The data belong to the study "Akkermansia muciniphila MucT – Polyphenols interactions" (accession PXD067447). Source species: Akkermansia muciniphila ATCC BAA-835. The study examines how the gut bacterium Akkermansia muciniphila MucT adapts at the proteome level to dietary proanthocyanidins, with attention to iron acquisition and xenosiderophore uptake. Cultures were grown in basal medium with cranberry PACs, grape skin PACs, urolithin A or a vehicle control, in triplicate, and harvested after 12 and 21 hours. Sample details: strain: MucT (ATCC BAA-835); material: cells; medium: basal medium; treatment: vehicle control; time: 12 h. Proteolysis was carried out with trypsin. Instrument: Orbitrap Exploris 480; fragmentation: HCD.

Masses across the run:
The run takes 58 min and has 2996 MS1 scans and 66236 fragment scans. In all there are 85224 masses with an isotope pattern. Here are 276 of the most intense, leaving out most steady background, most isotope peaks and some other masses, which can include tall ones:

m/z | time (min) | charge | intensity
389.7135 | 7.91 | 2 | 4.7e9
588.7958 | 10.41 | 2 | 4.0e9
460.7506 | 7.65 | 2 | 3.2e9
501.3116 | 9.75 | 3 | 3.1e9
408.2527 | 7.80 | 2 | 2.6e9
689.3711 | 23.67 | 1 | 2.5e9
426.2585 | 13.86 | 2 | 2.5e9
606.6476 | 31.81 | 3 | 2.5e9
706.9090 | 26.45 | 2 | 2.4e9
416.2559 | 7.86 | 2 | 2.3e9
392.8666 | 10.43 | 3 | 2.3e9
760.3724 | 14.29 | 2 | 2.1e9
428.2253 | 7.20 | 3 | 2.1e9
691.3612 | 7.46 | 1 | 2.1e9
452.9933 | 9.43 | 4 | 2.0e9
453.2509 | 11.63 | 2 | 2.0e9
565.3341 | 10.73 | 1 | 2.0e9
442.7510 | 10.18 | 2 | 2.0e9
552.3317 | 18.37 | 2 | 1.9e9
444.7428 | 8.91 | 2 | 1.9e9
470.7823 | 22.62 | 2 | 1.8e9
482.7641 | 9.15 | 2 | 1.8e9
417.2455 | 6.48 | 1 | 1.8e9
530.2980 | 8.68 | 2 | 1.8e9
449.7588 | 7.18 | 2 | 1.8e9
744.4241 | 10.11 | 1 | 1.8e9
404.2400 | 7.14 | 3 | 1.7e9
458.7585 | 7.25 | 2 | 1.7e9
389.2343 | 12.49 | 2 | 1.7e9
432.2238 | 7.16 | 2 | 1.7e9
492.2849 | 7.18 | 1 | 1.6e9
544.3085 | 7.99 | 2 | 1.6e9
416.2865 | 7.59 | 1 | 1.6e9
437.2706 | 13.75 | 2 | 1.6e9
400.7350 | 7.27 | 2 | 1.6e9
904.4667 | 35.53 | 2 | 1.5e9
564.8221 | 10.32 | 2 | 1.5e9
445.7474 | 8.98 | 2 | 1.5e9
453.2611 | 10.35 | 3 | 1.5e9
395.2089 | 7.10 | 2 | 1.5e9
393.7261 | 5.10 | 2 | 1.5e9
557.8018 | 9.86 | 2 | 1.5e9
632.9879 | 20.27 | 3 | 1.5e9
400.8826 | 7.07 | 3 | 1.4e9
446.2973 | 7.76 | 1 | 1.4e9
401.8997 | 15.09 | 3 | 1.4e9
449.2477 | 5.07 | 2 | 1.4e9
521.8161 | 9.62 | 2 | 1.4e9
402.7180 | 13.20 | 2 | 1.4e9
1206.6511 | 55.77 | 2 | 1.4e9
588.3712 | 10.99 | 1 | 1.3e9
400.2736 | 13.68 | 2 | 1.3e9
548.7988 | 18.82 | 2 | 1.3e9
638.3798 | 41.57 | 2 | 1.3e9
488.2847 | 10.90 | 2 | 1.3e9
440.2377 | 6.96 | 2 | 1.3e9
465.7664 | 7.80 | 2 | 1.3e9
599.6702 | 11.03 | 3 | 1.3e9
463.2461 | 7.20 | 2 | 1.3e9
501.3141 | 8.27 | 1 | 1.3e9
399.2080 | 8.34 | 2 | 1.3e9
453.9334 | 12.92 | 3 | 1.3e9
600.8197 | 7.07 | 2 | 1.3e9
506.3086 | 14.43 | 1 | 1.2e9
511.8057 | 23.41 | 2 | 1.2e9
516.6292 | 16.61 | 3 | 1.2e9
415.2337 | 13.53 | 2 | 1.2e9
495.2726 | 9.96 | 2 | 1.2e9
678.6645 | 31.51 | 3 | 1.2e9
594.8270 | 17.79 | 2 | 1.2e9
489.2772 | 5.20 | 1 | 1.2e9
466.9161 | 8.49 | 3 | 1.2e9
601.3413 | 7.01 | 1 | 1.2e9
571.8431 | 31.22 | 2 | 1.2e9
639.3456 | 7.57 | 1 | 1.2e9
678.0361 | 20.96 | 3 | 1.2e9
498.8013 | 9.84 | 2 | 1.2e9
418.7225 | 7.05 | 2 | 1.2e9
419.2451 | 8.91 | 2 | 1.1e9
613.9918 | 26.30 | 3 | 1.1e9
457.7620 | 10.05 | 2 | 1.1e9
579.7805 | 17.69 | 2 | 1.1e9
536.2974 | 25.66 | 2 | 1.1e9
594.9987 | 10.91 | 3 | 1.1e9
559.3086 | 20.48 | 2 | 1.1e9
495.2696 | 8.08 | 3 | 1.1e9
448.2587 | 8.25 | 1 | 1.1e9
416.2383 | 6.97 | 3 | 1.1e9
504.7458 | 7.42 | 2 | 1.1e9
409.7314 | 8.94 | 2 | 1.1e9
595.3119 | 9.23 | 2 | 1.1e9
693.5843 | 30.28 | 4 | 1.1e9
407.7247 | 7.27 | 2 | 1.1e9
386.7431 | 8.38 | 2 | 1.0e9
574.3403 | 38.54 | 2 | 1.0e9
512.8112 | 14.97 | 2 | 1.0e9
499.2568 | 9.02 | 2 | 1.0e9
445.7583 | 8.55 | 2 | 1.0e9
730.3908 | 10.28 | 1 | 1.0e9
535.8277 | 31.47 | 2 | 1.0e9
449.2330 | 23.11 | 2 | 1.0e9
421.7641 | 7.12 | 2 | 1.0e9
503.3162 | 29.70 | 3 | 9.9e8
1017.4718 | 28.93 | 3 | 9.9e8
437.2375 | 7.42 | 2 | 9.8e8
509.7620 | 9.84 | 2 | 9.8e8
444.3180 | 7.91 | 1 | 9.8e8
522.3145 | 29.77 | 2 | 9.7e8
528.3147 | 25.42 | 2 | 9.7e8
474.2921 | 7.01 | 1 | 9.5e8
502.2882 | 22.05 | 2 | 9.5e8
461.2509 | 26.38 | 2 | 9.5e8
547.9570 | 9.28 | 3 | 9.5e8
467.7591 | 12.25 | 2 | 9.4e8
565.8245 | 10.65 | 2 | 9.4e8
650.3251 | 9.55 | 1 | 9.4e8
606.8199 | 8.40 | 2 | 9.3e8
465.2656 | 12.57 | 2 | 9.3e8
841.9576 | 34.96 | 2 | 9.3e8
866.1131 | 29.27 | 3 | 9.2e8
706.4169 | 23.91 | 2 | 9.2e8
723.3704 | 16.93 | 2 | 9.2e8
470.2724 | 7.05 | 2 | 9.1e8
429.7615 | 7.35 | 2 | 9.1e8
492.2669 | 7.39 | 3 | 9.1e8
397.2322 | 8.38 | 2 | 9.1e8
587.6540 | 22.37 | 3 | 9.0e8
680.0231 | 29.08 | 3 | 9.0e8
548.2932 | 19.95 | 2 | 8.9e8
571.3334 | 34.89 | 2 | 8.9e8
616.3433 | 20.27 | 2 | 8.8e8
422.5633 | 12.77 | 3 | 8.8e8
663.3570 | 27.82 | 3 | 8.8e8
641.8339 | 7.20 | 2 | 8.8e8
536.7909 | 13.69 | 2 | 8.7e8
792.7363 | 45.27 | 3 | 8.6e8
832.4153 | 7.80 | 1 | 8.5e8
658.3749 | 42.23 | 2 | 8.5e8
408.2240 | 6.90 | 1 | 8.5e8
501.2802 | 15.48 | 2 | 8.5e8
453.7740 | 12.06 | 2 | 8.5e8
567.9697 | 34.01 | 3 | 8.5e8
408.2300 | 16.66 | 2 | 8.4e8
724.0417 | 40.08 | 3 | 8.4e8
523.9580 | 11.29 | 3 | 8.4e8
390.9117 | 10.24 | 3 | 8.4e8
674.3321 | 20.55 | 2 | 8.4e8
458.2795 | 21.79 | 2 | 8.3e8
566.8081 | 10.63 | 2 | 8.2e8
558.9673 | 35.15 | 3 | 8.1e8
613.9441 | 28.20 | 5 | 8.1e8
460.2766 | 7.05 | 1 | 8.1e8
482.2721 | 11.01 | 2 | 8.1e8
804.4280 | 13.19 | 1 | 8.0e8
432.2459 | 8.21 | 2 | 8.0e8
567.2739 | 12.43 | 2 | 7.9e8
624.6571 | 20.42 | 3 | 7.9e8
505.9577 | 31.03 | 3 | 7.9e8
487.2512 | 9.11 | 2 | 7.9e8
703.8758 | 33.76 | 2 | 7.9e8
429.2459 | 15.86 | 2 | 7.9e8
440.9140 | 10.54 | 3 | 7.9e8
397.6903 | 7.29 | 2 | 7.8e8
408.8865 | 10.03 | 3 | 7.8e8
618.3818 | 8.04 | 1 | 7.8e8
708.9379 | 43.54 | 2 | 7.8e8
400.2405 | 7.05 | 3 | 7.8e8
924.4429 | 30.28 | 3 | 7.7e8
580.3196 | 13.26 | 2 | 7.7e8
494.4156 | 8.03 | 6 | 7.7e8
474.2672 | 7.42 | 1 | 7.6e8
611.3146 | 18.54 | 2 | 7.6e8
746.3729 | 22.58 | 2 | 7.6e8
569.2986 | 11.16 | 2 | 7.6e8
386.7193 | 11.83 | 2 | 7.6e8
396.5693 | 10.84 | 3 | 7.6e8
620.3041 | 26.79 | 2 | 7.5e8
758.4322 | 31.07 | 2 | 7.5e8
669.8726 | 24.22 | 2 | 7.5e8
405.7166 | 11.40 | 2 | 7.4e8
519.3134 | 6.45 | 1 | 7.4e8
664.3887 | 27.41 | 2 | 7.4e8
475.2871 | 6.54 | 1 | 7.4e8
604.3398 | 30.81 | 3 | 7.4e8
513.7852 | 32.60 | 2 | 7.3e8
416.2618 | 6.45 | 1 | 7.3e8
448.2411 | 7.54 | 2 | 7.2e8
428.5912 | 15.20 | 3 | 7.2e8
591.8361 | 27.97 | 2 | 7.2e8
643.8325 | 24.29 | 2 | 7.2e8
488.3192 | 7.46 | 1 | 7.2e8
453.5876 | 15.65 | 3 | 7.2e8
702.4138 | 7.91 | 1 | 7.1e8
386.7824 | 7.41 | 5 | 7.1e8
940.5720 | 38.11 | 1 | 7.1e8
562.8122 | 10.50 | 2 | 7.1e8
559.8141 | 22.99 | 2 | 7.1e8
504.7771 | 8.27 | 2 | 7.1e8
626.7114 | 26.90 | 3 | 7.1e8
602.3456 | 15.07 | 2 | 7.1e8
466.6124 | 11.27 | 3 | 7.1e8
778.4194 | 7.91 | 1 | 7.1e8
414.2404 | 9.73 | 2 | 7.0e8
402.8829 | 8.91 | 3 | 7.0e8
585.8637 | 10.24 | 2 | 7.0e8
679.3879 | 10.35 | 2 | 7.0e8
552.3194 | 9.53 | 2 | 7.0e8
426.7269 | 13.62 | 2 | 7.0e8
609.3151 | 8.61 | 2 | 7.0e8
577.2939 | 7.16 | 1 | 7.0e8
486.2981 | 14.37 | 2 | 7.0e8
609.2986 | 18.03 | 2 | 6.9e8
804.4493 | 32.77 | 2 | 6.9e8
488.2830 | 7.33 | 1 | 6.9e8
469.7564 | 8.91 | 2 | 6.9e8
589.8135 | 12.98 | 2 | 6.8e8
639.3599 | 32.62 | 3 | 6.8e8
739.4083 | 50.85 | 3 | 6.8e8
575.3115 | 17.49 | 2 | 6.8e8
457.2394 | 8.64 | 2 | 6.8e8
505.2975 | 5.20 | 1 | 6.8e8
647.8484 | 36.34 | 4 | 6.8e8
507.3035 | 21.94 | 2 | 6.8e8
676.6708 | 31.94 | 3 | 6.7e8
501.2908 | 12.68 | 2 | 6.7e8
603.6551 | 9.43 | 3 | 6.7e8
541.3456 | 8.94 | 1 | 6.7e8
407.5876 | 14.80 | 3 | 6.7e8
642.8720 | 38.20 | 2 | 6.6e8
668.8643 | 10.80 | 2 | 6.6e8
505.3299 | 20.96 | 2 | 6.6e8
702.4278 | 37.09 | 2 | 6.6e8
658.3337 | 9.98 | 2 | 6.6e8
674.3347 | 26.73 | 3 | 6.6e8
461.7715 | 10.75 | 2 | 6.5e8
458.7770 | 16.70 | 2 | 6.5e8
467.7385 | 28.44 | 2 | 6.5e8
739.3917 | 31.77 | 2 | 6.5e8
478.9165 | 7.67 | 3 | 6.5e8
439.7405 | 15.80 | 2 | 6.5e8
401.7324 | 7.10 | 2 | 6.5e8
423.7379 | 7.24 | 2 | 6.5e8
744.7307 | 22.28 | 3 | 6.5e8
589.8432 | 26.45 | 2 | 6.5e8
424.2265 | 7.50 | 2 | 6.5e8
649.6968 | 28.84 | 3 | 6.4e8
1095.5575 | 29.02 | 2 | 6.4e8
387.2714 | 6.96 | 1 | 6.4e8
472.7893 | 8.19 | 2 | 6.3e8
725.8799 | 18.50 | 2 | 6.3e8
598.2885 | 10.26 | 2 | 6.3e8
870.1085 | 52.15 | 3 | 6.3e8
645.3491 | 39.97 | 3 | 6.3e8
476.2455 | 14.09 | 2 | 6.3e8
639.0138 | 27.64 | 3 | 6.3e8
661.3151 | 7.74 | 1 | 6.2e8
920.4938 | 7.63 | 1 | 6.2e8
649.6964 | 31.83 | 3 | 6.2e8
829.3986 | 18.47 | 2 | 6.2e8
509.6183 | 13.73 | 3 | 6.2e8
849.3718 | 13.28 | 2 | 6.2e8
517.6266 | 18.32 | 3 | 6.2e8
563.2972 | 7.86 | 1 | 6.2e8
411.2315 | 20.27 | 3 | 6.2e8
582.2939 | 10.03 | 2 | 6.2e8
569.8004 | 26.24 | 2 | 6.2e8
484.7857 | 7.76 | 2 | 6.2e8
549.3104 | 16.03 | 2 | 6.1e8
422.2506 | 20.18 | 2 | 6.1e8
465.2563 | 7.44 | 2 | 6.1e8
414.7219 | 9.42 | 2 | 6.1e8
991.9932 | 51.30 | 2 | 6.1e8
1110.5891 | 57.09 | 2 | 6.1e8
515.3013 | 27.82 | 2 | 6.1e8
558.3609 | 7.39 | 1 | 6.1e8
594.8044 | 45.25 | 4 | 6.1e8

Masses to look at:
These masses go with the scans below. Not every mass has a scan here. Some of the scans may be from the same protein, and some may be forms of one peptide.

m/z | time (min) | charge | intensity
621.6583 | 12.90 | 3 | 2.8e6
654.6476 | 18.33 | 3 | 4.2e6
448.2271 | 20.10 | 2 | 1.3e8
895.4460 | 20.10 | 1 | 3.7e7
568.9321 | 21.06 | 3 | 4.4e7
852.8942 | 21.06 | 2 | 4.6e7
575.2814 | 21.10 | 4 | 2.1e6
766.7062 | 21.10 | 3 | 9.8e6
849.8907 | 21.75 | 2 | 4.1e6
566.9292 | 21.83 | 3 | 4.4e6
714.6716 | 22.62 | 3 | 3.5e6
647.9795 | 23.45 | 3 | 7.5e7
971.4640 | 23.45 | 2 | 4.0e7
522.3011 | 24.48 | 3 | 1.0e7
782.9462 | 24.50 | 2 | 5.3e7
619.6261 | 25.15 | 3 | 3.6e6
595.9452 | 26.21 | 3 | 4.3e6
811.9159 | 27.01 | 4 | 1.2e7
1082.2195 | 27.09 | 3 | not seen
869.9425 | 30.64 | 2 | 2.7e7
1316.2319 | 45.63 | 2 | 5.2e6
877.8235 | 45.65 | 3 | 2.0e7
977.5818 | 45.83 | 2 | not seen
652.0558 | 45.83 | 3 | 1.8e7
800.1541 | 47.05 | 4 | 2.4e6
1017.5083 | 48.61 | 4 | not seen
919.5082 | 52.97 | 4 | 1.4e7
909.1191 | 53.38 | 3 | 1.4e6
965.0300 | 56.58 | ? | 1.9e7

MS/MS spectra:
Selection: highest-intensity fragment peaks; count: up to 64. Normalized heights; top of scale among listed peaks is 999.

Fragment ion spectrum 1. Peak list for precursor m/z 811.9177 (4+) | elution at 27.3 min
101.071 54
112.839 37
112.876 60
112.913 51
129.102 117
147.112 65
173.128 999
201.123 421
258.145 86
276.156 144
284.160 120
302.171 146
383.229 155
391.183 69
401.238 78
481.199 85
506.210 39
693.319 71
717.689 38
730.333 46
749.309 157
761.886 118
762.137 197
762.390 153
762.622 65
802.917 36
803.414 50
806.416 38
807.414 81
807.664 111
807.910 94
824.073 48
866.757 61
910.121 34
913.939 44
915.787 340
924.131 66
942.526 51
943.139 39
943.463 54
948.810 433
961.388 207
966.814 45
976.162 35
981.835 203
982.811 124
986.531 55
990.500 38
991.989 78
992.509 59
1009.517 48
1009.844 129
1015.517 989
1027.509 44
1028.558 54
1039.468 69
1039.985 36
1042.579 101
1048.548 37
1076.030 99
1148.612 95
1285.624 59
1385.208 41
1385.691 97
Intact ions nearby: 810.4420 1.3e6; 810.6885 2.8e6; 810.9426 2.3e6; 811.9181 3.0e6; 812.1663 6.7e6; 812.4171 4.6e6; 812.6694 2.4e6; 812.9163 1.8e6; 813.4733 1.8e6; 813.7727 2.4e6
Likeliest peptide: TVTVVFQRYPAGVKERQPNIPDGWDDEK (99%)
Ion assignments: 173.13: a2, 1015.52: y26+++, 948.81: y24+++, 201.12: b2, 915.79: y23+++, 961.39: y8, 981.84: y25+++, 762.14: y26++++ iso1, 749.31: y6, 383.23: b4-H2O, 762.39: y26++++ iso2, 302.17: b3, 276.16: y2, 284.16: b3-H2O, 761.89: y26++++, 129.10: y1-H2O, 807.66: p-NH3++++, 1076.03: y19++, 807.91: p-NH3++++ iso1, 258.15: y2-H2O, 481.20: y8++, 807.41: p-H2O++++, 991.99: y17++, 401.24: b4, 391.18: y3, 147.11: y1, 866.76: y22+++, 101.07: imm. Q, 824.07: y21+++, 913.94: y15++, 1027.51: y18++, 506.21: y4, 717.69: y19+++, 990.50: b26+++, 1048.55: y27+++

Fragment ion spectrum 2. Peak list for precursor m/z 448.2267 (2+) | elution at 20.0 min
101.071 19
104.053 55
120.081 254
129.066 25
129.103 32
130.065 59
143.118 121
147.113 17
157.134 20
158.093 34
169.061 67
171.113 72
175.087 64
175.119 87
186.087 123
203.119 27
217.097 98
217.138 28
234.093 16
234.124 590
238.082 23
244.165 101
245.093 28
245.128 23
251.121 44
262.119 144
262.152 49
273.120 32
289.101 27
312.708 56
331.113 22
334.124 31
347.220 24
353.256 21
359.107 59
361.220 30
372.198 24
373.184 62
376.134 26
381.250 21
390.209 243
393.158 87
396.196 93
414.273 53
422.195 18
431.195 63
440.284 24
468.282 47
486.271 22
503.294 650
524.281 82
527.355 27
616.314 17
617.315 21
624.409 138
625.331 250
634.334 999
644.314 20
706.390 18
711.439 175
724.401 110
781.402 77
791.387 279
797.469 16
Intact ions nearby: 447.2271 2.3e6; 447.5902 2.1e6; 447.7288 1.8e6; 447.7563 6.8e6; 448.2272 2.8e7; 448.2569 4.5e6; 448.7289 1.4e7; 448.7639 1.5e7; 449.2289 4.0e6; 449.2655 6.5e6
Likeliest peptide: NFMIQSR (99%)
Ion assignments: 634.33: y5, 503.29: y4, 234.12: a2, 120.08: imm. F, 390.21: y3, 262.12: b2, 175.12: y1, 393.16: b3, 781.40: y6, 373.18: y3-NH3, 104.05: imm. M, 262.15: y2, 158.09: y1-NH3, 245.09: b2-NH3, 376.13: b3-NH3, 372.20: y3-H2O, 486.27: y4-NH3, 101.07: imm. Q
Apparently also in the isolation window: GQSPLGLPK (2+, m/z 448.76): 147.11: y1, 186.09: b2, 244.17: y2, 273.12: b3, 414.27: y4, 527.36: y5, 624.41: y6, 711.44: y7

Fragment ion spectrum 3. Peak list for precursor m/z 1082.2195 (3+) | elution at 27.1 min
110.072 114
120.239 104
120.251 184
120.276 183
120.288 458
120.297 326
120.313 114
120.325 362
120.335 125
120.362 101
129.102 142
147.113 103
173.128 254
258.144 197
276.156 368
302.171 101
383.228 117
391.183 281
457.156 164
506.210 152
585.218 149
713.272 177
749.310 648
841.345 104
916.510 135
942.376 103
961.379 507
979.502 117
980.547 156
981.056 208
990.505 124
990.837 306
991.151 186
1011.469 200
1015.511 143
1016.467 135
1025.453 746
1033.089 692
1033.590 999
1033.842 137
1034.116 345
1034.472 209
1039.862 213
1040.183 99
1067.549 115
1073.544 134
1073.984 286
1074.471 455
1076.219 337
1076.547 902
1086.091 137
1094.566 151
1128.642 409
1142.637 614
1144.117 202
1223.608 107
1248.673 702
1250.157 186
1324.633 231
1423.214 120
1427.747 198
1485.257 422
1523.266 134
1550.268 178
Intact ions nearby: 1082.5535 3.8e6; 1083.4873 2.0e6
The same neutral mass as scan 1, at another charge and at about the same time. The peaks in common include scan 1's b3, y1, y2, y3, y4, y6 and y26+++.
Likeliest peptide: TVTVVFQRYPAGVKERQPNIPDGWDDEK (90%)
Ion assignments: 1076.55: p-NH3+++, 1248.67: b22++, 749.31: y6, 1142.64: b20++, 1074.47: y9, 1485.26: b26++, 276.16: y2, 1076.22: p-H2O+++, 391.18: y3, 173.13: a2, 981.06: b17++ iso1, 1427.75: b25++, 258.14: y2-H2O, 980.55: b17++, 506.21: y4, 1015.51: y26+++, 129.10: y1-H2O, 1086.09: b19++, 916.51: b16++, 383.23: b4-H2O, 147.11: y1, 302.17: b3

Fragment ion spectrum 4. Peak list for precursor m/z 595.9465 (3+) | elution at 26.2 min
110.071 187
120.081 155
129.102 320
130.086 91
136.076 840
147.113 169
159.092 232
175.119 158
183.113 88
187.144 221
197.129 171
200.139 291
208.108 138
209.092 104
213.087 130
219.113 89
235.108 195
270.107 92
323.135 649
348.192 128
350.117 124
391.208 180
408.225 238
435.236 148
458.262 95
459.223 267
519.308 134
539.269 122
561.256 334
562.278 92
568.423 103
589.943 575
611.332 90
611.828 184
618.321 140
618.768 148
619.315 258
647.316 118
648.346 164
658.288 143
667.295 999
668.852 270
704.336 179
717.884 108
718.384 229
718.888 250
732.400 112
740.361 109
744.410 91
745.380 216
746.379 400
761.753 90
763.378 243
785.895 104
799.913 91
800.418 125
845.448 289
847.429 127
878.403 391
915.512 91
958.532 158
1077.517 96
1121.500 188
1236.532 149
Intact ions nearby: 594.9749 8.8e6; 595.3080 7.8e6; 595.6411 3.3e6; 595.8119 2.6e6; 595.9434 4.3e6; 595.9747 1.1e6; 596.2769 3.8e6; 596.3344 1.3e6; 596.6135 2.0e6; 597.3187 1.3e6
Likeliest peptide: QPNIPDGWDDEKCIR (99%)
Ion assignments: 667.30: y11++, 323.14: b3-NH3, 589.94: p-H2O+++, 878.40: y7, 561.26: y9++, 763.38: y6, 159.09: imm. W, 1121.50: y9, 391.21: y3, 704.34: b7-H2O, 648.35: y5, 175.12: y1, 1236.53: y10, 618.77: y10++, 435.24: b4-H2O, 658.29: y11-H2O++, 208.11: b2-H2O, 519.31: y4, 213.09: internal PD, 647.32: b6-H2O, 209.09: b2-NH3, 270.11: internal PDG
Apparently also in the isolation window: YALVQELNSR (2+, m/z 596.82): 235.11: b2, 348.19: b3, 618.32: y5, 746.38: y6, 845.45: y7, 958.53: y8

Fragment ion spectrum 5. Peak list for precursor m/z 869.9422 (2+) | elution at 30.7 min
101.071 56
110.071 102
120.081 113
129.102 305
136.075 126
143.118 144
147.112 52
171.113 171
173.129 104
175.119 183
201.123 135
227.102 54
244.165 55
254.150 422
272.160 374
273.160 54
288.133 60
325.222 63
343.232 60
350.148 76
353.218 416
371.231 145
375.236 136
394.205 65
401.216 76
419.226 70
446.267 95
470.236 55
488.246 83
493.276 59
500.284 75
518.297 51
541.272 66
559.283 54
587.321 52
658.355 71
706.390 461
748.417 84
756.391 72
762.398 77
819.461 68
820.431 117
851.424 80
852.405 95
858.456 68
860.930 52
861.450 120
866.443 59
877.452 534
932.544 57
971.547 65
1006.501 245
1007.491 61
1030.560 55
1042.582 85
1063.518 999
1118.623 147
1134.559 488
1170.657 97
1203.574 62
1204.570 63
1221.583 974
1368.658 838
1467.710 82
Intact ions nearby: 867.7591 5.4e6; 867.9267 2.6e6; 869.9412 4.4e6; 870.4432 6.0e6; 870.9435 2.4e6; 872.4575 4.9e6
Likeliest peptide: AVTVFSAGEGNPYASIR (99%)
Ion assignments: 1063.52: y10, 1221.58: y12, 1368.66: y13, 877.45: y8, 1134.56: y11, 706.39: y6, 254.15: b3-H2O, 353.22: b4-H2O, 272.16: b3, 1006.50: y9, 175.12: y1, 171.11: b2, 371.23: b4, 143.12: a2, 375.24: y3, 201.12: internal VT, 136.08: imm. Y, 820.43: y7, 120.08: imm. F, 173.13: internal VT-CO, 446.27: y4, 1467.71: y14, 500.28: b5-H2O, 658.36: b7-H2O, 1204.57: y12-NH3, 1203.57: y12-H2O, 343.23: a4, 244.17: a3, 587.32: b6-H2O, 860.93: p-H2O++, 518.30: b5

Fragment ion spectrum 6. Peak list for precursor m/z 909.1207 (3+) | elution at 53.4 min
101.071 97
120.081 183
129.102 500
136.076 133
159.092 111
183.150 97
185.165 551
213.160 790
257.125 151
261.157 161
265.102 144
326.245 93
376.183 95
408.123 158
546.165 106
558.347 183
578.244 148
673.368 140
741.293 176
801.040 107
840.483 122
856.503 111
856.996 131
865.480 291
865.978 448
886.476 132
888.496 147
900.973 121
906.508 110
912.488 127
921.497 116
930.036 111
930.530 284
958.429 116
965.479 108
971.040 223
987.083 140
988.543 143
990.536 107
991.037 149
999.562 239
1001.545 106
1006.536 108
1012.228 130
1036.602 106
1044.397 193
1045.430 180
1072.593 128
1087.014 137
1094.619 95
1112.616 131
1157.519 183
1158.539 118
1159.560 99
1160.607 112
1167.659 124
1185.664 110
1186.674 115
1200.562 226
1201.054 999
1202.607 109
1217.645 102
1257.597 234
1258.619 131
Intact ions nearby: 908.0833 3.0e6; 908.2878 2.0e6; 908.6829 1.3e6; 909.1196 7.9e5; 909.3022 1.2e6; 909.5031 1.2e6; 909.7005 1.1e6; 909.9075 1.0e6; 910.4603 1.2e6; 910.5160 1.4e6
Likeliest peptide: LVIPMNEGPFGKWVISCIYSDDGGK (90%)
Ion assignments: 213.16: b2, 185.17: a2, 129.10: y1-H2O, 1200.56: y22++, 1157.52: y11, 120.08: imm. F, 261.16: y3, 578.24: y6, 136.08: imm. Y, 159.09: imm. W, 376.18: y4, 326.25: b3

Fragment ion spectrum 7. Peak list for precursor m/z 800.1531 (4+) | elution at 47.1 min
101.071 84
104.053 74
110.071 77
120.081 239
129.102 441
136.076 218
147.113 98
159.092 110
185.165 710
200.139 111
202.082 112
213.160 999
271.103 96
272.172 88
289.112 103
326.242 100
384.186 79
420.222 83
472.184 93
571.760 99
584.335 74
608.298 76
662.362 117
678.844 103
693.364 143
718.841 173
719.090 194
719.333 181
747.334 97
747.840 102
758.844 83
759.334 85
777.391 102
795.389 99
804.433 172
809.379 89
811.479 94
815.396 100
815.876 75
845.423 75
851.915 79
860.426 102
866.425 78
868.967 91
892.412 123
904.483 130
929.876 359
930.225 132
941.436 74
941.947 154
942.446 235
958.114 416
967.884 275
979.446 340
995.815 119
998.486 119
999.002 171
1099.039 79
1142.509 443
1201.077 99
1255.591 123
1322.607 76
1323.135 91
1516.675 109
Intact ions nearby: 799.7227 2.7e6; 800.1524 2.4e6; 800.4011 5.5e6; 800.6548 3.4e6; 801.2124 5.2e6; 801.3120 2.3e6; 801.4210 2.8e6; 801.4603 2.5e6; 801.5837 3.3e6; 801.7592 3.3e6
Likeliest peptide: LVIPMNEGPFGKWVISC(pam)IYSDDGGKSWK (75%); or something else (25%)
Ion assignments: 213.16: b2, 185.17: a2, 1142.51: y10, 129.10: y1-H2O, 958.11: y25+++, 979.45: y9, 120.08: imm. F, 136.08: imm. Y, 719.09: y25++++ iso1, 718.84: y25++++, 892.41: y8, 1255.59: y11, 995.82: y26+++, 662.36: y6, 159.09: imm. W, 1516.68: y13, 777.39: y7, 326.24: b3, 815.40: y14++, 1201.08: y21++, 571.76: y10++, 147.11: y1, 472.18: internal PMNE, 758.84: y13++, 420.22: y3, 1322.61: y23++, 104.05: imm. M

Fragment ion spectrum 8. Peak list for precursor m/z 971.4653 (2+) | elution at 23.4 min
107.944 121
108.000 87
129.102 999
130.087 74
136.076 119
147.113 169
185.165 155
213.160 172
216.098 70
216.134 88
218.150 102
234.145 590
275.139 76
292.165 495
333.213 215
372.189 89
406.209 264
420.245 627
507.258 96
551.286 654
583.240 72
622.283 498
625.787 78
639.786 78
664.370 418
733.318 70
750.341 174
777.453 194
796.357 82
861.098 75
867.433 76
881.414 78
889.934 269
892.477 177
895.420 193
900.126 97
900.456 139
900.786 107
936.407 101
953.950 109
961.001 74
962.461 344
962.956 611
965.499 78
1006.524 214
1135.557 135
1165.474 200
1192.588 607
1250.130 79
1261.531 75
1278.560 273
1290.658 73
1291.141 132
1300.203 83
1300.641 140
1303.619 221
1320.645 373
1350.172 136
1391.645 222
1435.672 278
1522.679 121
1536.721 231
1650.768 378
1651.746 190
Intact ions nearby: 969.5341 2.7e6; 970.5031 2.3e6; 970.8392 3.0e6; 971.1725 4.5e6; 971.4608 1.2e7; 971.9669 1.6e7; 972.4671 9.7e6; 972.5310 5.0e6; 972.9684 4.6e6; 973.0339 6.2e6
Likeliest peptide: YKNTDQGENDIIMSVSK (50%); or YKNTDQGENDLIMSVSK (50%)
I/L variants: identical fragment masses.
Ion assignments, assuming the first: 129.10: y1-H2O, 551.29: y5, 420.25: y4, 962.96: p-NH3++, 1192.59: y11, 234.15: y2, 622.28: b5, 292.17: b2, 664.37: y6, 1650.77: y15, 1320.65: y12, 962.46: p-H2O++, 1435.67: y13, 1278.56: b11, 889.93: y16++, 406.21: b3, 1536.72: y14, 1391.65: b12, 1303.62: y12-NH3, 333.21: y3, 1006.52: y9, 1165.47: b10, 777.45: y7, 892.48: y8, 750.34: b6, 147.11: y1, 1135.56: y10, 1522.68: b13, 136.08: imm. Y, 936.41: b8, 507.26: b4, 216.13: y2-H2O, 796.36: b14-H2O++, 881.41: y16-NH3++, 639.79: b11++, 275.14: b2-NH3, 1261.53: b11-NH3, 130.09: y1-NH3, 583.24: b10++, 733.32: b6-NH3, 216.10: internal NT

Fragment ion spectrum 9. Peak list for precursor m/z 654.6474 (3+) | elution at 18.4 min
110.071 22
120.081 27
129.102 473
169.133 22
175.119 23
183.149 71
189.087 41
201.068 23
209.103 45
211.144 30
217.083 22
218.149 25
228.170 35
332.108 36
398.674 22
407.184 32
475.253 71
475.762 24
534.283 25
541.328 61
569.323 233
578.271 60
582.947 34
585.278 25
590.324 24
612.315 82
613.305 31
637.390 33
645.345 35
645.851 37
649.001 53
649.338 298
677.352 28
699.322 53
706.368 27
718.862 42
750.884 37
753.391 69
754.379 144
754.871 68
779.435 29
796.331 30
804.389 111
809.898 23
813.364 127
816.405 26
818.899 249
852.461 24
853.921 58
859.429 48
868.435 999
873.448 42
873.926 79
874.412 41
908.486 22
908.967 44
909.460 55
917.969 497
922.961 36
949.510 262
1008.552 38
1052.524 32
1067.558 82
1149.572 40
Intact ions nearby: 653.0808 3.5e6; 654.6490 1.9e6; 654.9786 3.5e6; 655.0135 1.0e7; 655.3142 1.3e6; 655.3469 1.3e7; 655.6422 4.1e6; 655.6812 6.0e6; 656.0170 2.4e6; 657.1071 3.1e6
Likeliest peptide: AHGATFNNPCPVYDAKTR (99%)
Ion assignments: 949.51: y8, 813.36: b8, 804.39: y14-H2O++, 475.25: y8++, 753.39: y6, 699.32: b7, 209.10: b2, 1149.57: y10, 1052.52: y9, 407.18: b8++, 796.33: b8-NH3, 120.08: imm. F, 585.28: b6, 852.46: y7, 590.32: y5, 175.12: y1, 398.67: b8-NH3++, 110.07: imm. H

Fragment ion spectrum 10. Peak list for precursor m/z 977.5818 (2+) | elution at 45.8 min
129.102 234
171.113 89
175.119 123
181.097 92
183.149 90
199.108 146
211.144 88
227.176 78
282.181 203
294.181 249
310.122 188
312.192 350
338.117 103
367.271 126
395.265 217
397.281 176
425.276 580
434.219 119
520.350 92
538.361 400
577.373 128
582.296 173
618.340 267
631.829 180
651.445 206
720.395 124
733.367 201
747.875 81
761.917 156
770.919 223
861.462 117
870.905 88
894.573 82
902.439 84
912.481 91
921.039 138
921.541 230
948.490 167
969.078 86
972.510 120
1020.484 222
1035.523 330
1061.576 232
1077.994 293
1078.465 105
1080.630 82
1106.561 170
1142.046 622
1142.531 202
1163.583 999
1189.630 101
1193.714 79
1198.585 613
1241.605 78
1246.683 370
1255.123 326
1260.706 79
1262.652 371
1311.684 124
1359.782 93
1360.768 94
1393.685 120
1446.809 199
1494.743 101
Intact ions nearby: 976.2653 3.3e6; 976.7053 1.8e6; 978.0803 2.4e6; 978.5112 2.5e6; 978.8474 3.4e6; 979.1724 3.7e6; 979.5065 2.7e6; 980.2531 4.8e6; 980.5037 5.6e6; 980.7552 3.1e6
Likeliest peptide: IPALLSIGKGQLLAFAEGR (99%)
Ion assignments: 1246.68: y12, 1061.58: y10, 921.54: y18++ iso1, 395.27: b4, 282.18: b3, 1446.81: y14, 921.04: y18++, 577.37: b6-H2O, 367.27: a4, 175.12: y1, 1359.78: y13, 183.15: a2, 211.14: b2

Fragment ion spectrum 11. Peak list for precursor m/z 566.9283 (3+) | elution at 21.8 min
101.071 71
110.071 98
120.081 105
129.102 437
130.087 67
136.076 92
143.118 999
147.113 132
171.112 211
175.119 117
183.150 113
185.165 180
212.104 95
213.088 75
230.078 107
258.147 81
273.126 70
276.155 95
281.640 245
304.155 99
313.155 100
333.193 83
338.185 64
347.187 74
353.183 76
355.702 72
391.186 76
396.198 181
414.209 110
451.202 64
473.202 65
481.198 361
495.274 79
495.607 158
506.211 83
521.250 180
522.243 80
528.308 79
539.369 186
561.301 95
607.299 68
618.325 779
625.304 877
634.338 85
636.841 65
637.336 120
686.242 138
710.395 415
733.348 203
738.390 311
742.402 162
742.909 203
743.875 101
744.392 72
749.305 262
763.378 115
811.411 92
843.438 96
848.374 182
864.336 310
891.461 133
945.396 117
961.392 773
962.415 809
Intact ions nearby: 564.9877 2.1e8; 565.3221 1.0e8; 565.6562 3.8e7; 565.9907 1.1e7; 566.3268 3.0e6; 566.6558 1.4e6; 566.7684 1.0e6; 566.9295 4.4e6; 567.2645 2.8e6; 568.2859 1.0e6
Relative to scan 3, the neutral mass is about 1545.87 Da lighter. Shared peaks include scan 3's y1, y2, y3, y4 and y6. Shifted by that mass, divided by the ion's charge: scan 3's b19++ to 313.16 (b5++ here).
Likeliest peptide: ERQPNIPDGWDDEK (99%)
Ion assignments: 625.30: b5, 961.39: y8, 129.10: y1-H2O, 710.40: a6, 481.20: y8++, 738.39: b6, 864.34: y7, 749.31: y6, 396.20: b3-H2O, 686.24: internal PDGWDD, 147.11: y1, 414.21: b3, 313.16: b5++, 304.16: b5-H2O++, 276.16: y2, 506.21: y4, 258.15: y2-H2O, 391.19: y3, 101.07: imm. Q, 607.30: b5-H2O, 130.09: y1-NH3
Apparently also in the isolation window: GINDDPSTWK (2+, m/z 566.77): 171.11: b2, 333.19: y2, 618.33: y5, 733.35: y6, 848.37: y7, 962.42: y8

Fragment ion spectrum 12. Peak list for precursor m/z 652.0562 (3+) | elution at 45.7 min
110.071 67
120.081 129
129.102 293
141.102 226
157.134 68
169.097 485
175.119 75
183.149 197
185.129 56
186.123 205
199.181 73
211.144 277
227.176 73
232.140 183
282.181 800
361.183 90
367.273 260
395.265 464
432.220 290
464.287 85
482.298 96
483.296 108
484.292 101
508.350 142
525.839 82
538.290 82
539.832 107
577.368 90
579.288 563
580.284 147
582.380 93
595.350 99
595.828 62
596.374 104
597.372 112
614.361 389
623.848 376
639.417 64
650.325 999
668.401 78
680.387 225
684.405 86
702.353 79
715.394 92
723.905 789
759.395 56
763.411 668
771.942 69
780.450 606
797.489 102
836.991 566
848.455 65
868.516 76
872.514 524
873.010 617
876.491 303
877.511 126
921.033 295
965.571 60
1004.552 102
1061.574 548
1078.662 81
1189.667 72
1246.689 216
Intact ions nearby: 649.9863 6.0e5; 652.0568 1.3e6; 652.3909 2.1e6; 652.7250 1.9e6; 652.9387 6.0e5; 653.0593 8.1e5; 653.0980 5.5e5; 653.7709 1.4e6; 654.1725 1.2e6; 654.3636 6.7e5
Same neutral mass as scan 10, in a different charge state and at about the same time. Shared peaks include scan 10's b2, b3, b4, y1, y10, y12 and y18++.
Likeliest peptide: IPALLSIGKGQLLAFAEGR (99%)
Ion assignments: 650.33: y6, 282.18: b3, 723.91: y14++, 763.41: y7, 873.01: y17++ iso1, 780.45: y15++, 836.99: y16++, 579.29: y5, 1061.57: y10, 872.51: y17++, 169.10: internal PA, 395.27: b4, 614.36: y18+++, 623.85: y12++, 876.49: y8, 921.03: y18++, 432.22: y4, 211.14: b2, 141.10: internal PA-CO, 680.39: y13++, 1246.69: y12, 186.12: internal GK, 183.15: a2, 232.14: y2, 508.35: b5, 120.08: imm. F, 539.83: b11++, 596.37: b12++, 797.49: b16++, 1004.55: y9, 482.30: internal PALLS, 715.39: y14-NH3++, 361.18: y3, 577.37: b6-H2O, 1078.66: b11, 175.12: y1, 227.18: internal LL, 199.18: internal LL-CO, 1189.67: y11, 771.94: y15-NH3++, 157.13: internal AL-CO, 185.13: internal AL

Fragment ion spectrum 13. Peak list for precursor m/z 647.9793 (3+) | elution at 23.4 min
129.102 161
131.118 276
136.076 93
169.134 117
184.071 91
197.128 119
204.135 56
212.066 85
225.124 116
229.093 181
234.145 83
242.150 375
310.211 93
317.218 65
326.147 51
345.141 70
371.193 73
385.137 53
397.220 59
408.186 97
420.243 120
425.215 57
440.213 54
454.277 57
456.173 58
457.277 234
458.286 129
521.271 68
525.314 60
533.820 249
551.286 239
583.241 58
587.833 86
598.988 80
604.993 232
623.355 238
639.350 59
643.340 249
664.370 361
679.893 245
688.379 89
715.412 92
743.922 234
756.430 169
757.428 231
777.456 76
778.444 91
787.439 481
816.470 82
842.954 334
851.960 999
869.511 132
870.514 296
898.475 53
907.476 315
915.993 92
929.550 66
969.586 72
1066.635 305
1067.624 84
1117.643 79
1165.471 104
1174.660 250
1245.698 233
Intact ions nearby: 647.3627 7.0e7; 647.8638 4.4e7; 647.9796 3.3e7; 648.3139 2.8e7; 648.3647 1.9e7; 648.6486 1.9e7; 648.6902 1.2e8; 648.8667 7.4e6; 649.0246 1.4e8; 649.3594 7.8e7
Likeliest peptide: YKNTDQGENDIIMSVSK (45%); or YKNTDQGENDLIMSVSK (45%)
I/L variants: identical fragment masses.
Ion assignments, assuming the first: 664.37: y6, 551.29: y5, 129.10: y1-H2O, 420.24: y4, 1165.47: b10, 136.08: imm. Y, 234.15: y2, 777.46: y7, 583.24: b10++
Apparently also in the isolation window: LQESGALAGSTLKYAHGLK (3+, m/z 648.69): 242.15: b2, 317.22: y3, 371.19: b3, 454.28: y4, 525.31: y5, 688.38: y6, 816.47: y7, 1117.64: y10, 1174.66: y11, 1245.70: y12

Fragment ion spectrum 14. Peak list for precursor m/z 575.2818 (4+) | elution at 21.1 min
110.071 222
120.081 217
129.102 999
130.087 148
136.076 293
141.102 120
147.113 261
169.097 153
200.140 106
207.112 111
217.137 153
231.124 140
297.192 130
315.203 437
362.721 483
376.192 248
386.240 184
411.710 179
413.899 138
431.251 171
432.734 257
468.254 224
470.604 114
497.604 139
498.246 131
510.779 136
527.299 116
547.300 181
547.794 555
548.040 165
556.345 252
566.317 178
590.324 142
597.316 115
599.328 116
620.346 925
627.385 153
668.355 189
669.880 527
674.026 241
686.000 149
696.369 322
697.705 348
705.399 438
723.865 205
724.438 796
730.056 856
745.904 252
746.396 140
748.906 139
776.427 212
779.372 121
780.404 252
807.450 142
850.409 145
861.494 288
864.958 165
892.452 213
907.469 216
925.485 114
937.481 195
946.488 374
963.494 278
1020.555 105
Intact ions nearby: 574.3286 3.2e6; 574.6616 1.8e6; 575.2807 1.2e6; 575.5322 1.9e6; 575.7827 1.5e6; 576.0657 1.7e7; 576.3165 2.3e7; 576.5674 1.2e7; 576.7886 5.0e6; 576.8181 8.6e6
Likeliest peptide: YKNTDQGENDIIMSVSKNGGK (45%); or YKNTDQGENDLIMSVSKNGGK (45%)
I/L variants: identical fragment masses.
Ion assignments, assuming the first: 129.10: y1-H2O, 136.08: imm. Y, 147.11: y1, 907.47: y9, 776.43: y8, 130.09: y1-NH3, 590.32: y6, 510.78: y10++, 1020.56: y10
Apparently also in the isolation window: LPAKYDGFAVSYKHPAAVAPAK (4+, m/z 576.07): 315.20: y3, 386.24: y4, 556.35: y6, 627.39: y7, 724.44: y8, 861.49: y9, 892.45: b8, 963.49: b9

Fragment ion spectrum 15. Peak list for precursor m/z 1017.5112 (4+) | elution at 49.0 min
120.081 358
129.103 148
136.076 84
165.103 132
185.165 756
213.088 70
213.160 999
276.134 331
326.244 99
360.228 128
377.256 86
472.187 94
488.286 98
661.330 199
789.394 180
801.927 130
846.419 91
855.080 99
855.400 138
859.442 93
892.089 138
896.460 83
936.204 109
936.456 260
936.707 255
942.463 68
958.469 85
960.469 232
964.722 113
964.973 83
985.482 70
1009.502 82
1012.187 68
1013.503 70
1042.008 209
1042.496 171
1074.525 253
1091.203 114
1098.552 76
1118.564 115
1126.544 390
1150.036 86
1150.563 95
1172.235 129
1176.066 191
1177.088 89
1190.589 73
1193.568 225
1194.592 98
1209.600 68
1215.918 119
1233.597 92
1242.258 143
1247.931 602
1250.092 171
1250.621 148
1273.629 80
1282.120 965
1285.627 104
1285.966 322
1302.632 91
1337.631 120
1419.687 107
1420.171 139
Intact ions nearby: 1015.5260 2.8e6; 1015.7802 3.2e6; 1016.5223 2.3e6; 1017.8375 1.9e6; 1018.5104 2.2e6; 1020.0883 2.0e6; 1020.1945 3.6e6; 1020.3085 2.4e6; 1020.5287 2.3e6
Likeliest peptide: LVIPMNEGPFGKWVISCIYSDDGGKSWKLGQPTANMK (90%)
Ion assignments: 213.16: b2, 185.17: a2, 1247.93: y34+++, 120.08: imm. F, 1285.97: y35+++ iso1, 936.46: y34++++ iso1, 936.71: y34++++ iso2, 1074.53: b29+++, 960.47: y18++, 1193.57: y22++, 1042.01: y19++, 661.33: y6, 789.39: y7, 1250.09: y23++, 129.10: y1-H2O, 801.93: y15++, 936.20: y34++++, 1285.63: y35+++, 326.24: b3, 472.19: internal PMNE, 859.44: y16++, 846.42: y8, 1150.04: y21++, 136.08: imm. Y, 1098.55: b10, 942.46: y9-NH3

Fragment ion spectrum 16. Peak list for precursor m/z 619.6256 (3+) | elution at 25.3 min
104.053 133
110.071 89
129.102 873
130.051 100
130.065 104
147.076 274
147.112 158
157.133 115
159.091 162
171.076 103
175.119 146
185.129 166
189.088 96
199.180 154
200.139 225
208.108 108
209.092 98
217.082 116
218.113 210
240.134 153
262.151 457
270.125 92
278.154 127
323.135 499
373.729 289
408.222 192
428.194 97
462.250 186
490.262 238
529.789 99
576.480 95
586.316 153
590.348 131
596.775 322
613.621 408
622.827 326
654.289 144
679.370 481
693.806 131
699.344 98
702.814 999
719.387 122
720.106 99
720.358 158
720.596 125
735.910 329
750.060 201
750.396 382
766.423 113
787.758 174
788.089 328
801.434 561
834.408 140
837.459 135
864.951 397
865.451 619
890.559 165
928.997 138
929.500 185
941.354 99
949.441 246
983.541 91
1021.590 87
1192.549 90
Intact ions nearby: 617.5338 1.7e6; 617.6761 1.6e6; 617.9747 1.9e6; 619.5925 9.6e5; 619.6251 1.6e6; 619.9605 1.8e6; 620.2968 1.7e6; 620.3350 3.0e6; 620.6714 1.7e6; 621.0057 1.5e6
Against scan 4, the neutral mass is about 71.04 Da heavier. Shared peaks include scan 4's y1. Shifted by that mass: that scan's y3 to 462.25, y4 to 590.35, y5 to 719.39, y6 to 834.41, y7 to 949.44.
Likeliest peptide: QPNIPDGWDDEKC(pam)IR (75%); or something else (25%)
Ion assignments: 702.81: y11++, 323.14: b3-NH3, 613.62: p-H2O+++, 596.78: y9++, 949.44: y7, 462.25: y3, 159.09: imm. W, 175.12: y1, 654.29: y10++, 834.41: y6, 590.35: y4, 693.81: y11-H2O++, 719.39: y5, 208.11: b2-H2O, 209.09: b2-NH3, 1192.55: y9

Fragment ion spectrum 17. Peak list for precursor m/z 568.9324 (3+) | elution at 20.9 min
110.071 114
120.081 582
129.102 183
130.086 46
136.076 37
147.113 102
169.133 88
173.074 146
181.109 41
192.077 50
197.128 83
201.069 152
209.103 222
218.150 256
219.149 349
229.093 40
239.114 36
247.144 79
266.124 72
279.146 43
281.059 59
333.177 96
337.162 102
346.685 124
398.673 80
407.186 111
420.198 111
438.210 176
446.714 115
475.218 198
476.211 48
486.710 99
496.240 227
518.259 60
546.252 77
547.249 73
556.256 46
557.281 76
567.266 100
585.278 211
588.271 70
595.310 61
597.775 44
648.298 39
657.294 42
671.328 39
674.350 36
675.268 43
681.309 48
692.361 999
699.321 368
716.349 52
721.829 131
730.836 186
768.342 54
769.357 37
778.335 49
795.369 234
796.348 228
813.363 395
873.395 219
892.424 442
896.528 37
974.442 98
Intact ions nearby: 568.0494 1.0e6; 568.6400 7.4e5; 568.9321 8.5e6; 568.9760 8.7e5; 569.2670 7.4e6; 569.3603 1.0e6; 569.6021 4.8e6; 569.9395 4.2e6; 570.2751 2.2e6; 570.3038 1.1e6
Relative to scan 9, this peptide measures about 257.14 Da lighter. The peaks in common include that scan's b2, b6, b7, b8 and b8++. Moved by the same mass, divided by the ion's charge: scan 9's y5 to 333.18 (y3 here), y6 to 496.24 (y4 here), y7 to 595.31 (y5 here), y8 to 692.36 (y6 here), y8++ to 346.69 (y6++ here).
Likeliest peptide: AHGATFNNPCPVYDAK (99%)
Ion assignments: 692.36: y6, 120.08: imm. F, 892.42: y8, 813.36: b8, 699.32: b7, 218.15: y2, 795.37: y7, 496.24: y4, 209.10: b2, 585.28: b6, 475.22: internal PVYD, 129.10: y1-H2O, 438.21: b5, 201.07: internal PC, 173.07: internal PC-CO, 346.69: y6++, 446.71: y8++, 110.07: imm. H, 407.19: b8++, 420.20: b5-H2O, 337.16: b4, 147.11: y1, 567.27: b6-H2O, 333.18: y3, 169.13: internal PV-CO, 197.13: internal PV, 398.67: b8-NH3++, 546.25: internal PVYDA, 557.28: a6, 266.12: b3, 595.31: y5, 681.31: b7-H2O, 130.09: y1-NH3, 181.11: a2, 229.09: internal NN, 671.33: a7, 136.08: imm. Y, 674.35: y6-H2O

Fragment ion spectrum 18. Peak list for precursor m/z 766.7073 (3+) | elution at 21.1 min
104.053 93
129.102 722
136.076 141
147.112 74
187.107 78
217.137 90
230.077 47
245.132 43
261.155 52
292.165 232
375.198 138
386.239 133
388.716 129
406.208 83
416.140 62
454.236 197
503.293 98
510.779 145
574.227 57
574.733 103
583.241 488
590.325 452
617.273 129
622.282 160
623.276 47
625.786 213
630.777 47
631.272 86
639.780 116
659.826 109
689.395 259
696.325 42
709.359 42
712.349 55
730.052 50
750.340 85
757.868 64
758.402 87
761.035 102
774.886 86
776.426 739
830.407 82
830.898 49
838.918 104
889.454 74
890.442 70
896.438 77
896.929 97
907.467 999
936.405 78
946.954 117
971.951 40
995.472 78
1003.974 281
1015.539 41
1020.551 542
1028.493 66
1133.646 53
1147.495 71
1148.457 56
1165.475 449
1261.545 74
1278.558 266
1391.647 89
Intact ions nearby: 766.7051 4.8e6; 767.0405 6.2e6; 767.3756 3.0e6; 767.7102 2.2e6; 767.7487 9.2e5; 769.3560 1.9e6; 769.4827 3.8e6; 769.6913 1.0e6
Likeliest peptide: YKNTDQGENDIIMSVSKNGGK (50%); or YKNTDQGENDLIMSVSKNGGK (50%)
I/L variants: identical fragment masses.
Ion assignments, assuming the first: 907.47: y9, 776.43: y8, 129.10: y1-H2O, 1020.55: y10, 583.24: b10++, 590.33: y6, 1165.48: b10, 1003.97: y19++, 1278.56: b11, 689.40: y7, 292.17: b2, 454.24: y9++, 622.28: b5, 510.78: y10++, 136.08: imm. Y, 375.20: y4, 388.72: y8++, 946.95: y18++, 639.78: b11++, 838.92: y16++, 574.73: b10-NH3++, 761.04: p-NH3+++, 503.29: y5, 104.05: imm. M, 217.14: internal IM-CO, 1391.65: b12, 631.27: b11-NH3++, 774.89: y15++, 750.34: b6, 406.21: b3, 830.41: y16-NH3++, 187.11: y2-NH3, 936.41: b8, 896.44: y17++, 889.45: y9-H2O, 147.11: y1, 890.44: y9-NH3, 416.14: internal GEND, 1148.46: b10-NH3, 712.35: y20+++, 261.16: y3, 630.78: b11-H2O++, 230.08: internal ND, 245.13: internal IM, 696.33: b12++

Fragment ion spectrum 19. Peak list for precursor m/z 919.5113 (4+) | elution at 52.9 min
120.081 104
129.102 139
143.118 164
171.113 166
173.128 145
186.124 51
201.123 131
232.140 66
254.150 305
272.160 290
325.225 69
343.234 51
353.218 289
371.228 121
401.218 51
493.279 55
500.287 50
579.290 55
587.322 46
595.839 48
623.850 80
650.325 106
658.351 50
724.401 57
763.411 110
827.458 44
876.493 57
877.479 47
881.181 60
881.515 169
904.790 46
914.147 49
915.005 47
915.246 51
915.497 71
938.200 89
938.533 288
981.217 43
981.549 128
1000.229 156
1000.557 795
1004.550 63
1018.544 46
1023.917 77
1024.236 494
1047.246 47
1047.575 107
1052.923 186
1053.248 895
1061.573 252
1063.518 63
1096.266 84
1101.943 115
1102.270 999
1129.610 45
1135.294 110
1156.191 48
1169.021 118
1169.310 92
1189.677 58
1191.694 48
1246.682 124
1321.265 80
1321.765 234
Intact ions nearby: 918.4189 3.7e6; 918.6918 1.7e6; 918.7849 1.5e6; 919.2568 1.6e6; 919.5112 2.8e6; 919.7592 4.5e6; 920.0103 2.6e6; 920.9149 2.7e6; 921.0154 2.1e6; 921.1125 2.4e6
Likeliest peptide: AVTVFSAGEGNPYASIRIPALLSIGKGQLLAFAEGR with an M+1 precursor (80%); or something else (20%)
Ion assignments: 1102.27: y32+++ iso1, 1000.56: y29+++ iso1, 254.15: b3-H2O, 272.16: b3, 353.22: b4-H2O, 938.53: y27+++ iso1, 1061.57: y10, 1321.77: y25++ iso1, 1052.92: y31+++, 881.52: y25+++ iso1, 171.11: b2, 143.12: a2, 1000.23: y29+++, 981.55: y28+++ iso1, 1246.68: y12, 371.23: b4, 1101.94: y32+++, 763.41: y7, 650.33: y6, 120.08: imm. F, 938.20: y27+++, 623.85: y12++, 1321.27: y25++, 232.14: y2, 1004.55: y9, 881.18: y25+++, 1189.68: y11, 876.49: y8, 579.29: y5, 343.23: a4, 500.29: b5-H2O, 658.35: b7-H2O, 915.01: p-NH3++++, 587.32: b6-H2O, 981.22: y28+++

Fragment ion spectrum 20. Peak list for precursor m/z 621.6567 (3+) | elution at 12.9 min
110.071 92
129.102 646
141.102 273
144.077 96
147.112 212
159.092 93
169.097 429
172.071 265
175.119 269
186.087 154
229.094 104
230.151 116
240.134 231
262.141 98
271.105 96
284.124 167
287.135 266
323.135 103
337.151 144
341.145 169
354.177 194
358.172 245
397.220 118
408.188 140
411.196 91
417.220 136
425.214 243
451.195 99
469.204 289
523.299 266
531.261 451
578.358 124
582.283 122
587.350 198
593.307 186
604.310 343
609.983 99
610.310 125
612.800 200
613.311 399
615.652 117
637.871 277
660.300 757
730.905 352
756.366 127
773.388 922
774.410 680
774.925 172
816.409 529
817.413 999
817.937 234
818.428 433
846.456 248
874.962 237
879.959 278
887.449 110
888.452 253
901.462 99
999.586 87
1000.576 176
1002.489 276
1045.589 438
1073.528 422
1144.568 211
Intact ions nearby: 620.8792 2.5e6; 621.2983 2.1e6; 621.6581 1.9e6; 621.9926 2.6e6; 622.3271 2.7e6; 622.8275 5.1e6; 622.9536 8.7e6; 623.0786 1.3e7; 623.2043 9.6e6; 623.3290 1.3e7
Likeliest peptide: NGGSSWTKPQEITKTTK (99%)
Ion assignments: 774.41: y13++, 129.10: y1-H2O, 1045.59: y9, 730.91: y12++, 637.87: y11++, 523.30: y9++, 172.07: b2, 846.46: y15++, 874.96: y16++, 817.94: y14++, 147.11: y1, 587.35: y10++, 578.36: y5, 615.65: p-H2O+++, 230.15: y2-H2O, 229.09: b3, 144.08: a2, 159.09: imm. W

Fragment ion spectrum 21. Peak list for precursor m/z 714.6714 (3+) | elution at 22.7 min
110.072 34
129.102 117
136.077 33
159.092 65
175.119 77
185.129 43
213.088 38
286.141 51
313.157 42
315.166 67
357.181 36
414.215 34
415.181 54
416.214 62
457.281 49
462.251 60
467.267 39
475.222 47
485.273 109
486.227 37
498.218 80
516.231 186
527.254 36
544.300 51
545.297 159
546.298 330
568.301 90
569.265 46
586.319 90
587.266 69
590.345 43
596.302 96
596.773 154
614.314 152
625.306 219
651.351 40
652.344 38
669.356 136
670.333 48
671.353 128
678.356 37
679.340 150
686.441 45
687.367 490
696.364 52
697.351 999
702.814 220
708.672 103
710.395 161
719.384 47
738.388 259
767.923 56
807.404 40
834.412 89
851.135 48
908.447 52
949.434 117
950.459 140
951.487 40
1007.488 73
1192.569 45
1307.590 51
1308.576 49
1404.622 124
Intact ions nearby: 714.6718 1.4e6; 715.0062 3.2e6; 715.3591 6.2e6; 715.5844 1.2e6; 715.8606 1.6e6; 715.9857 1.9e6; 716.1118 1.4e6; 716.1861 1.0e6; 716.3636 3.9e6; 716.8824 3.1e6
Against scan 11, the neutral mass is about 443.23 Da heavier. Recurring here: scan 11's b3, b5, b5++ and b6. Shifted by that mass: scan 11's y1 to 590.35 (y4 here), y2 to 719.38 (y5 here), y3 to 834.41 (y6 here), y4 to 949.43 (y7 here), y8 to 1404.62 (y11 here).
Likeliest peptide: ERQPNIPDGWDDEKC(pam)IR (75%); or something else (25%)
Ion assignments: 738.39: b6, 702.81: y11++, 625.31: b5, 710.40: a6, 596.77: y9++, 950.46: b8, 1404.62: y11, 949.43: y7, 708.67: p-H2O+++, 834.41: y6, 175.12: y1, 1007.49: b9, 159.09: imm. W, 462.25: y3, 719.38: y5, 475.22: y7++, 590.35: y4, 313.16: b5++, 414.22: b3

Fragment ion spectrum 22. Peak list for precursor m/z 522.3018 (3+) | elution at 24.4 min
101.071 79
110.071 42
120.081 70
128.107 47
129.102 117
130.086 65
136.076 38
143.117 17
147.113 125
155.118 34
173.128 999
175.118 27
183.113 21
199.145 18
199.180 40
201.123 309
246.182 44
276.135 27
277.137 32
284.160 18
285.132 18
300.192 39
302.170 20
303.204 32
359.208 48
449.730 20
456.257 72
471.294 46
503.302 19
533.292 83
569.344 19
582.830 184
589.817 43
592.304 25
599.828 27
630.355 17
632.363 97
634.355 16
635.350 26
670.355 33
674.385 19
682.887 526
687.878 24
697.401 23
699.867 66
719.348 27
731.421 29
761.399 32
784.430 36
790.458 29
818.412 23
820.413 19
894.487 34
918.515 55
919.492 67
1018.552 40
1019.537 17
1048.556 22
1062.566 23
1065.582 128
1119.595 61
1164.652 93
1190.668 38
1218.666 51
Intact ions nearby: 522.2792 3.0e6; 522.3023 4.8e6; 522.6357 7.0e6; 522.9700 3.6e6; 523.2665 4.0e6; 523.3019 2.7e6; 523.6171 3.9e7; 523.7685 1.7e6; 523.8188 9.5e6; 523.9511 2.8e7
Against scan 1, this peptide measures about 1679.76 Da lighter. Shared peaks include that scan's b2, b3 and y1.
Likeliest peptide: TVTVVFQRYPAGVK (99%)
Ion assignments: 173.13: a2, 682.89: y12++, 201.12: b2, 582.83: y10++, 1065.58: y9, 147.11: y1, 129.10: y1-H2O, 632.36: y11++, 1164.65: y10, 533.29: y9++, 101.07: imm. Q, 120.08: imm. F, 130.09: y1-NH3, 918.52: y8, 471.29: y5, 246.18: y2, 300.19: internal VTV, 136.08: imm. Y, 303.20: y3, 790.46: y7, 276.14: internal FQ, 1048.56: y9-NH3, 183.11: b2-H2O, 302.17: b3, 199.15: internal VV, 284.16: b3-H2O, 634.36: y6

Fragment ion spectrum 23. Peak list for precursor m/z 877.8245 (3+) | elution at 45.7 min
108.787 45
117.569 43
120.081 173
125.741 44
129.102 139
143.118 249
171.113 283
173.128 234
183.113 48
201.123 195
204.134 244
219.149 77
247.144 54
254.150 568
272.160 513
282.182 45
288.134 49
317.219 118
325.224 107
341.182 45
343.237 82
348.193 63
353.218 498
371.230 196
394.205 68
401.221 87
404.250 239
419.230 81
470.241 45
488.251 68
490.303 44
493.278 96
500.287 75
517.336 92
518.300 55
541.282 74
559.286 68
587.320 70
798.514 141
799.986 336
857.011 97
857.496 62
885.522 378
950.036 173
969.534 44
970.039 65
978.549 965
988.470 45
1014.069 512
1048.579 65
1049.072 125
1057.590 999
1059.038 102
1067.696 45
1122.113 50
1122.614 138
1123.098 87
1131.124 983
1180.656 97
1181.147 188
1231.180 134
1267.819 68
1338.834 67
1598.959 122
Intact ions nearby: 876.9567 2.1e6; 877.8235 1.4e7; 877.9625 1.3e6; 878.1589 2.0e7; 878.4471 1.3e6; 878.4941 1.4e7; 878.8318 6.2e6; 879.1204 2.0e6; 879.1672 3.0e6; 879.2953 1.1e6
Compared with scan 5, this peptide measures about 892.58 Da heavier. Shared peaks include that scan's b2, b3, b4 and b5. Moved by the same mass: scan 5's y1 to 1067.70 (y10 here), y3 to 1267.82 (y12 here), y4 to 1338.83 (y13 here), y6 to 1598.96 (y15 here).
Likeliest peptide: AVTVFSAGEGNPYASIRIPALLSIGK (99%)
Ion assignments: 1057.59: y21++, 1131.12: y22++, 978.55: y19++, 254.15: b3-H2O, 272.16: b3, 1014.07: y20++, 353.22: b4-H2O, 885.52: y17++, 799.99: y15++, 171.11: b2, 143.12: a2, 204.13: y2, 404.25: y4, 173.13: internal VT-CO, 371.23: b4, 201.12: internal VT, 120.08: imm. F, 950.04: y18++, 798.51: y8, 129.10: y1-H2O, 1122.61: y22-NH3++, 1231.18: y24++, 1049.07: b21-H2O++, 1598.96: y15, 317.22: y3, 857.01: y16++, 1180.66: y23++, 517.34: y5, 343.24: a4, 219.15: internal VF-CO, 500.29: b5-H2O, 587.32: b6-H2O, 1267.82: y12, 1338.83: y13, 1048.58: y21-H2O++, 970.04: y19-NH3++, 348.19: internal TVF, 518.30: b5, 247.14: internal VF, 1122.11: y22-H2O++, 183.11: internal VT-H2O, 1067.70: y10, 282.18: internal IPA, 969.53: y19-H2O++, 490.30: a5

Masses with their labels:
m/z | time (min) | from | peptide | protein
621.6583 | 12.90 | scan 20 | NGGSSWTKPQEITKTTK | exo-alpha-sialidase (B2UPI5)
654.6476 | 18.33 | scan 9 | AHGATFNNPCPVYDAKTR | exo-alpha-sialidase (B2UPI5)
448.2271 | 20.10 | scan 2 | NFMIQSR | exo-alpha-sialidase (B2UPI5)
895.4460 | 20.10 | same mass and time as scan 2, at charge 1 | NFMIQSR | exo-alpha-sialidase (B2UPI5)
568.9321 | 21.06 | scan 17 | AHGATFNNPCPVYDAK | exo-alpha-sialidase (B2UPI5)
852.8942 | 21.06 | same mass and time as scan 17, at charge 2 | AHGATFNNPCPVYDAK | exo-alpha-sialidase (B2UPI5)
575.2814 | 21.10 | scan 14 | YKNTDQGENDIIMSVSKNGGK (I or L uncertain) | exo-alpha-sialidase (B2UPI5)
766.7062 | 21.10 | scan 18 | YKNTDQGENDIIMSVSKNGGK (I or L uncertain) | exo-alpha-sialidase (B2UPI5)
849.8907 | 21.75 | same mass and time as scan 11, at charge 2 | ERQPNIPDGWDDEK | exo-alpha-sialidase (B2UPI5)
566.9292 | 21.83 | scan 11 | ERQPNIPDGWDDEK | exo-alpha-sialidase (B2UPI5)
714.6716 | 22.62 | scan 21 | ERQPNIPDGWDDEKC(pam)IR (uncertain) | exo-alpha-sialidase (B2UPI5), if the peptide is right
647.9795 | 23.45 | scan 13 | YKNTDQGENDIIMSVSK (I or L uncertain) | exo-alpha-sialidase (B2UPI5)
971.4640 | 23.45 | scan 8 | YKNTDQGENDIIMSVSK (I or L uncertain) | exo-alpha-sialidase (B2UPI5)
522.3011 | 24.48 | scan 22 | TVTVVFQRYPAGVK | exo-alpha-sialidase (B2UPI5)
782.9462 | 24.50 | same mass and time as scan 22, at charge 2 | TVTVVFQRYPAGVK | exo-alpha-sialidase (B2UPI5)
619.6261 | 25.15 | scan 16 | QPNIPDGWDDEKC(pam)IR (uncertain) | exo-alpha-sialidase (B2UPI5), if the peptide is right
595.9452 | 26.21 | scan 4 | QPNIPDGWDDEKCIR | exo-alpha-sialidase (B2UPI5)
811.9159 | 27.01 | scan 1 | TVTVVFQRYPAGVKERQPNIPDGWDDEK | exo-alpha-sialidase (B2UPI5)
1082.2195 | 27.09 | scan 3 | TVTVVFQRYPAGVKERQPNIPDGWDDEK | exo-alpha-sialidase (B2UPI5)
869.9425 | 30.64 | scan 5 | AVTVFSAGEGNPYASIR | exo-alpha-sialidase (B2UPI5)
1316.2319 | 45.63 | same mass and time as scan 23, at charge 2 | AVTVFSAGEGNPYASIRIPALLSIGK | exo-alpha-sialidase (B2UPI5)
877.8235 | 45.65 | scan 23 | AVTVFSAGEGNPYASIRIPALLSIGK | exo-alpha-sialidase (B2UPI5)
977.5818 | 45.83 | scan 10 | IPALLSIGKGQLLAFAEGR | exo-alpha-sialidase (B2UPI5)
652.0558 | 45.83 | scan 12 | IPALLSIGKGQLLAFAEGR | exo-alpha-sialidase (B2UPI5)
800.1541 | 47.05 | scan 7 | LVIPMNEGPFGKWVISC(pam)IYSDDGGKSWK (uncertain) | exo-alpha-sialidase (B2UPI5), if the peptide is right
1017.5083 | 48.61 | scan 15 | LVIPMNEGPFGKWVISCIYSDDGGKSWKLGQPTANMK | exo-alpha-sialidase (B2UPI5)
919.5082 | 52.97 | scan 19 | AVTVFSAGEGNPYASIRIPALLSIGKGQLLAFAEGR with an M+1 precursor (uncertain) | exo-alpha-sialidase (B2UPI5), if the peptide is right
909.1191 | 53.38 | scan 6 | LVIPMNEGPFGKWVISCIYSDDGGK | exo-alpha-sialidase (B2UPI5)
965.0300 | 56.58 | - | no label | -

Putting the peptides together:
- Scans 1, 2, 3, 4, 5, 6, 8, 9, 10, 11, 12, 13, 14, 15, 17, 18, 20, 22 and 23: 15 peptides of exo-alpha-sialidase (Amuc_0625, B2UPI5). These scans cover residues 50-106, 117-189 and 216-252 of its 419 residues. Scans 7, 16, 19 and 21 may belong here too.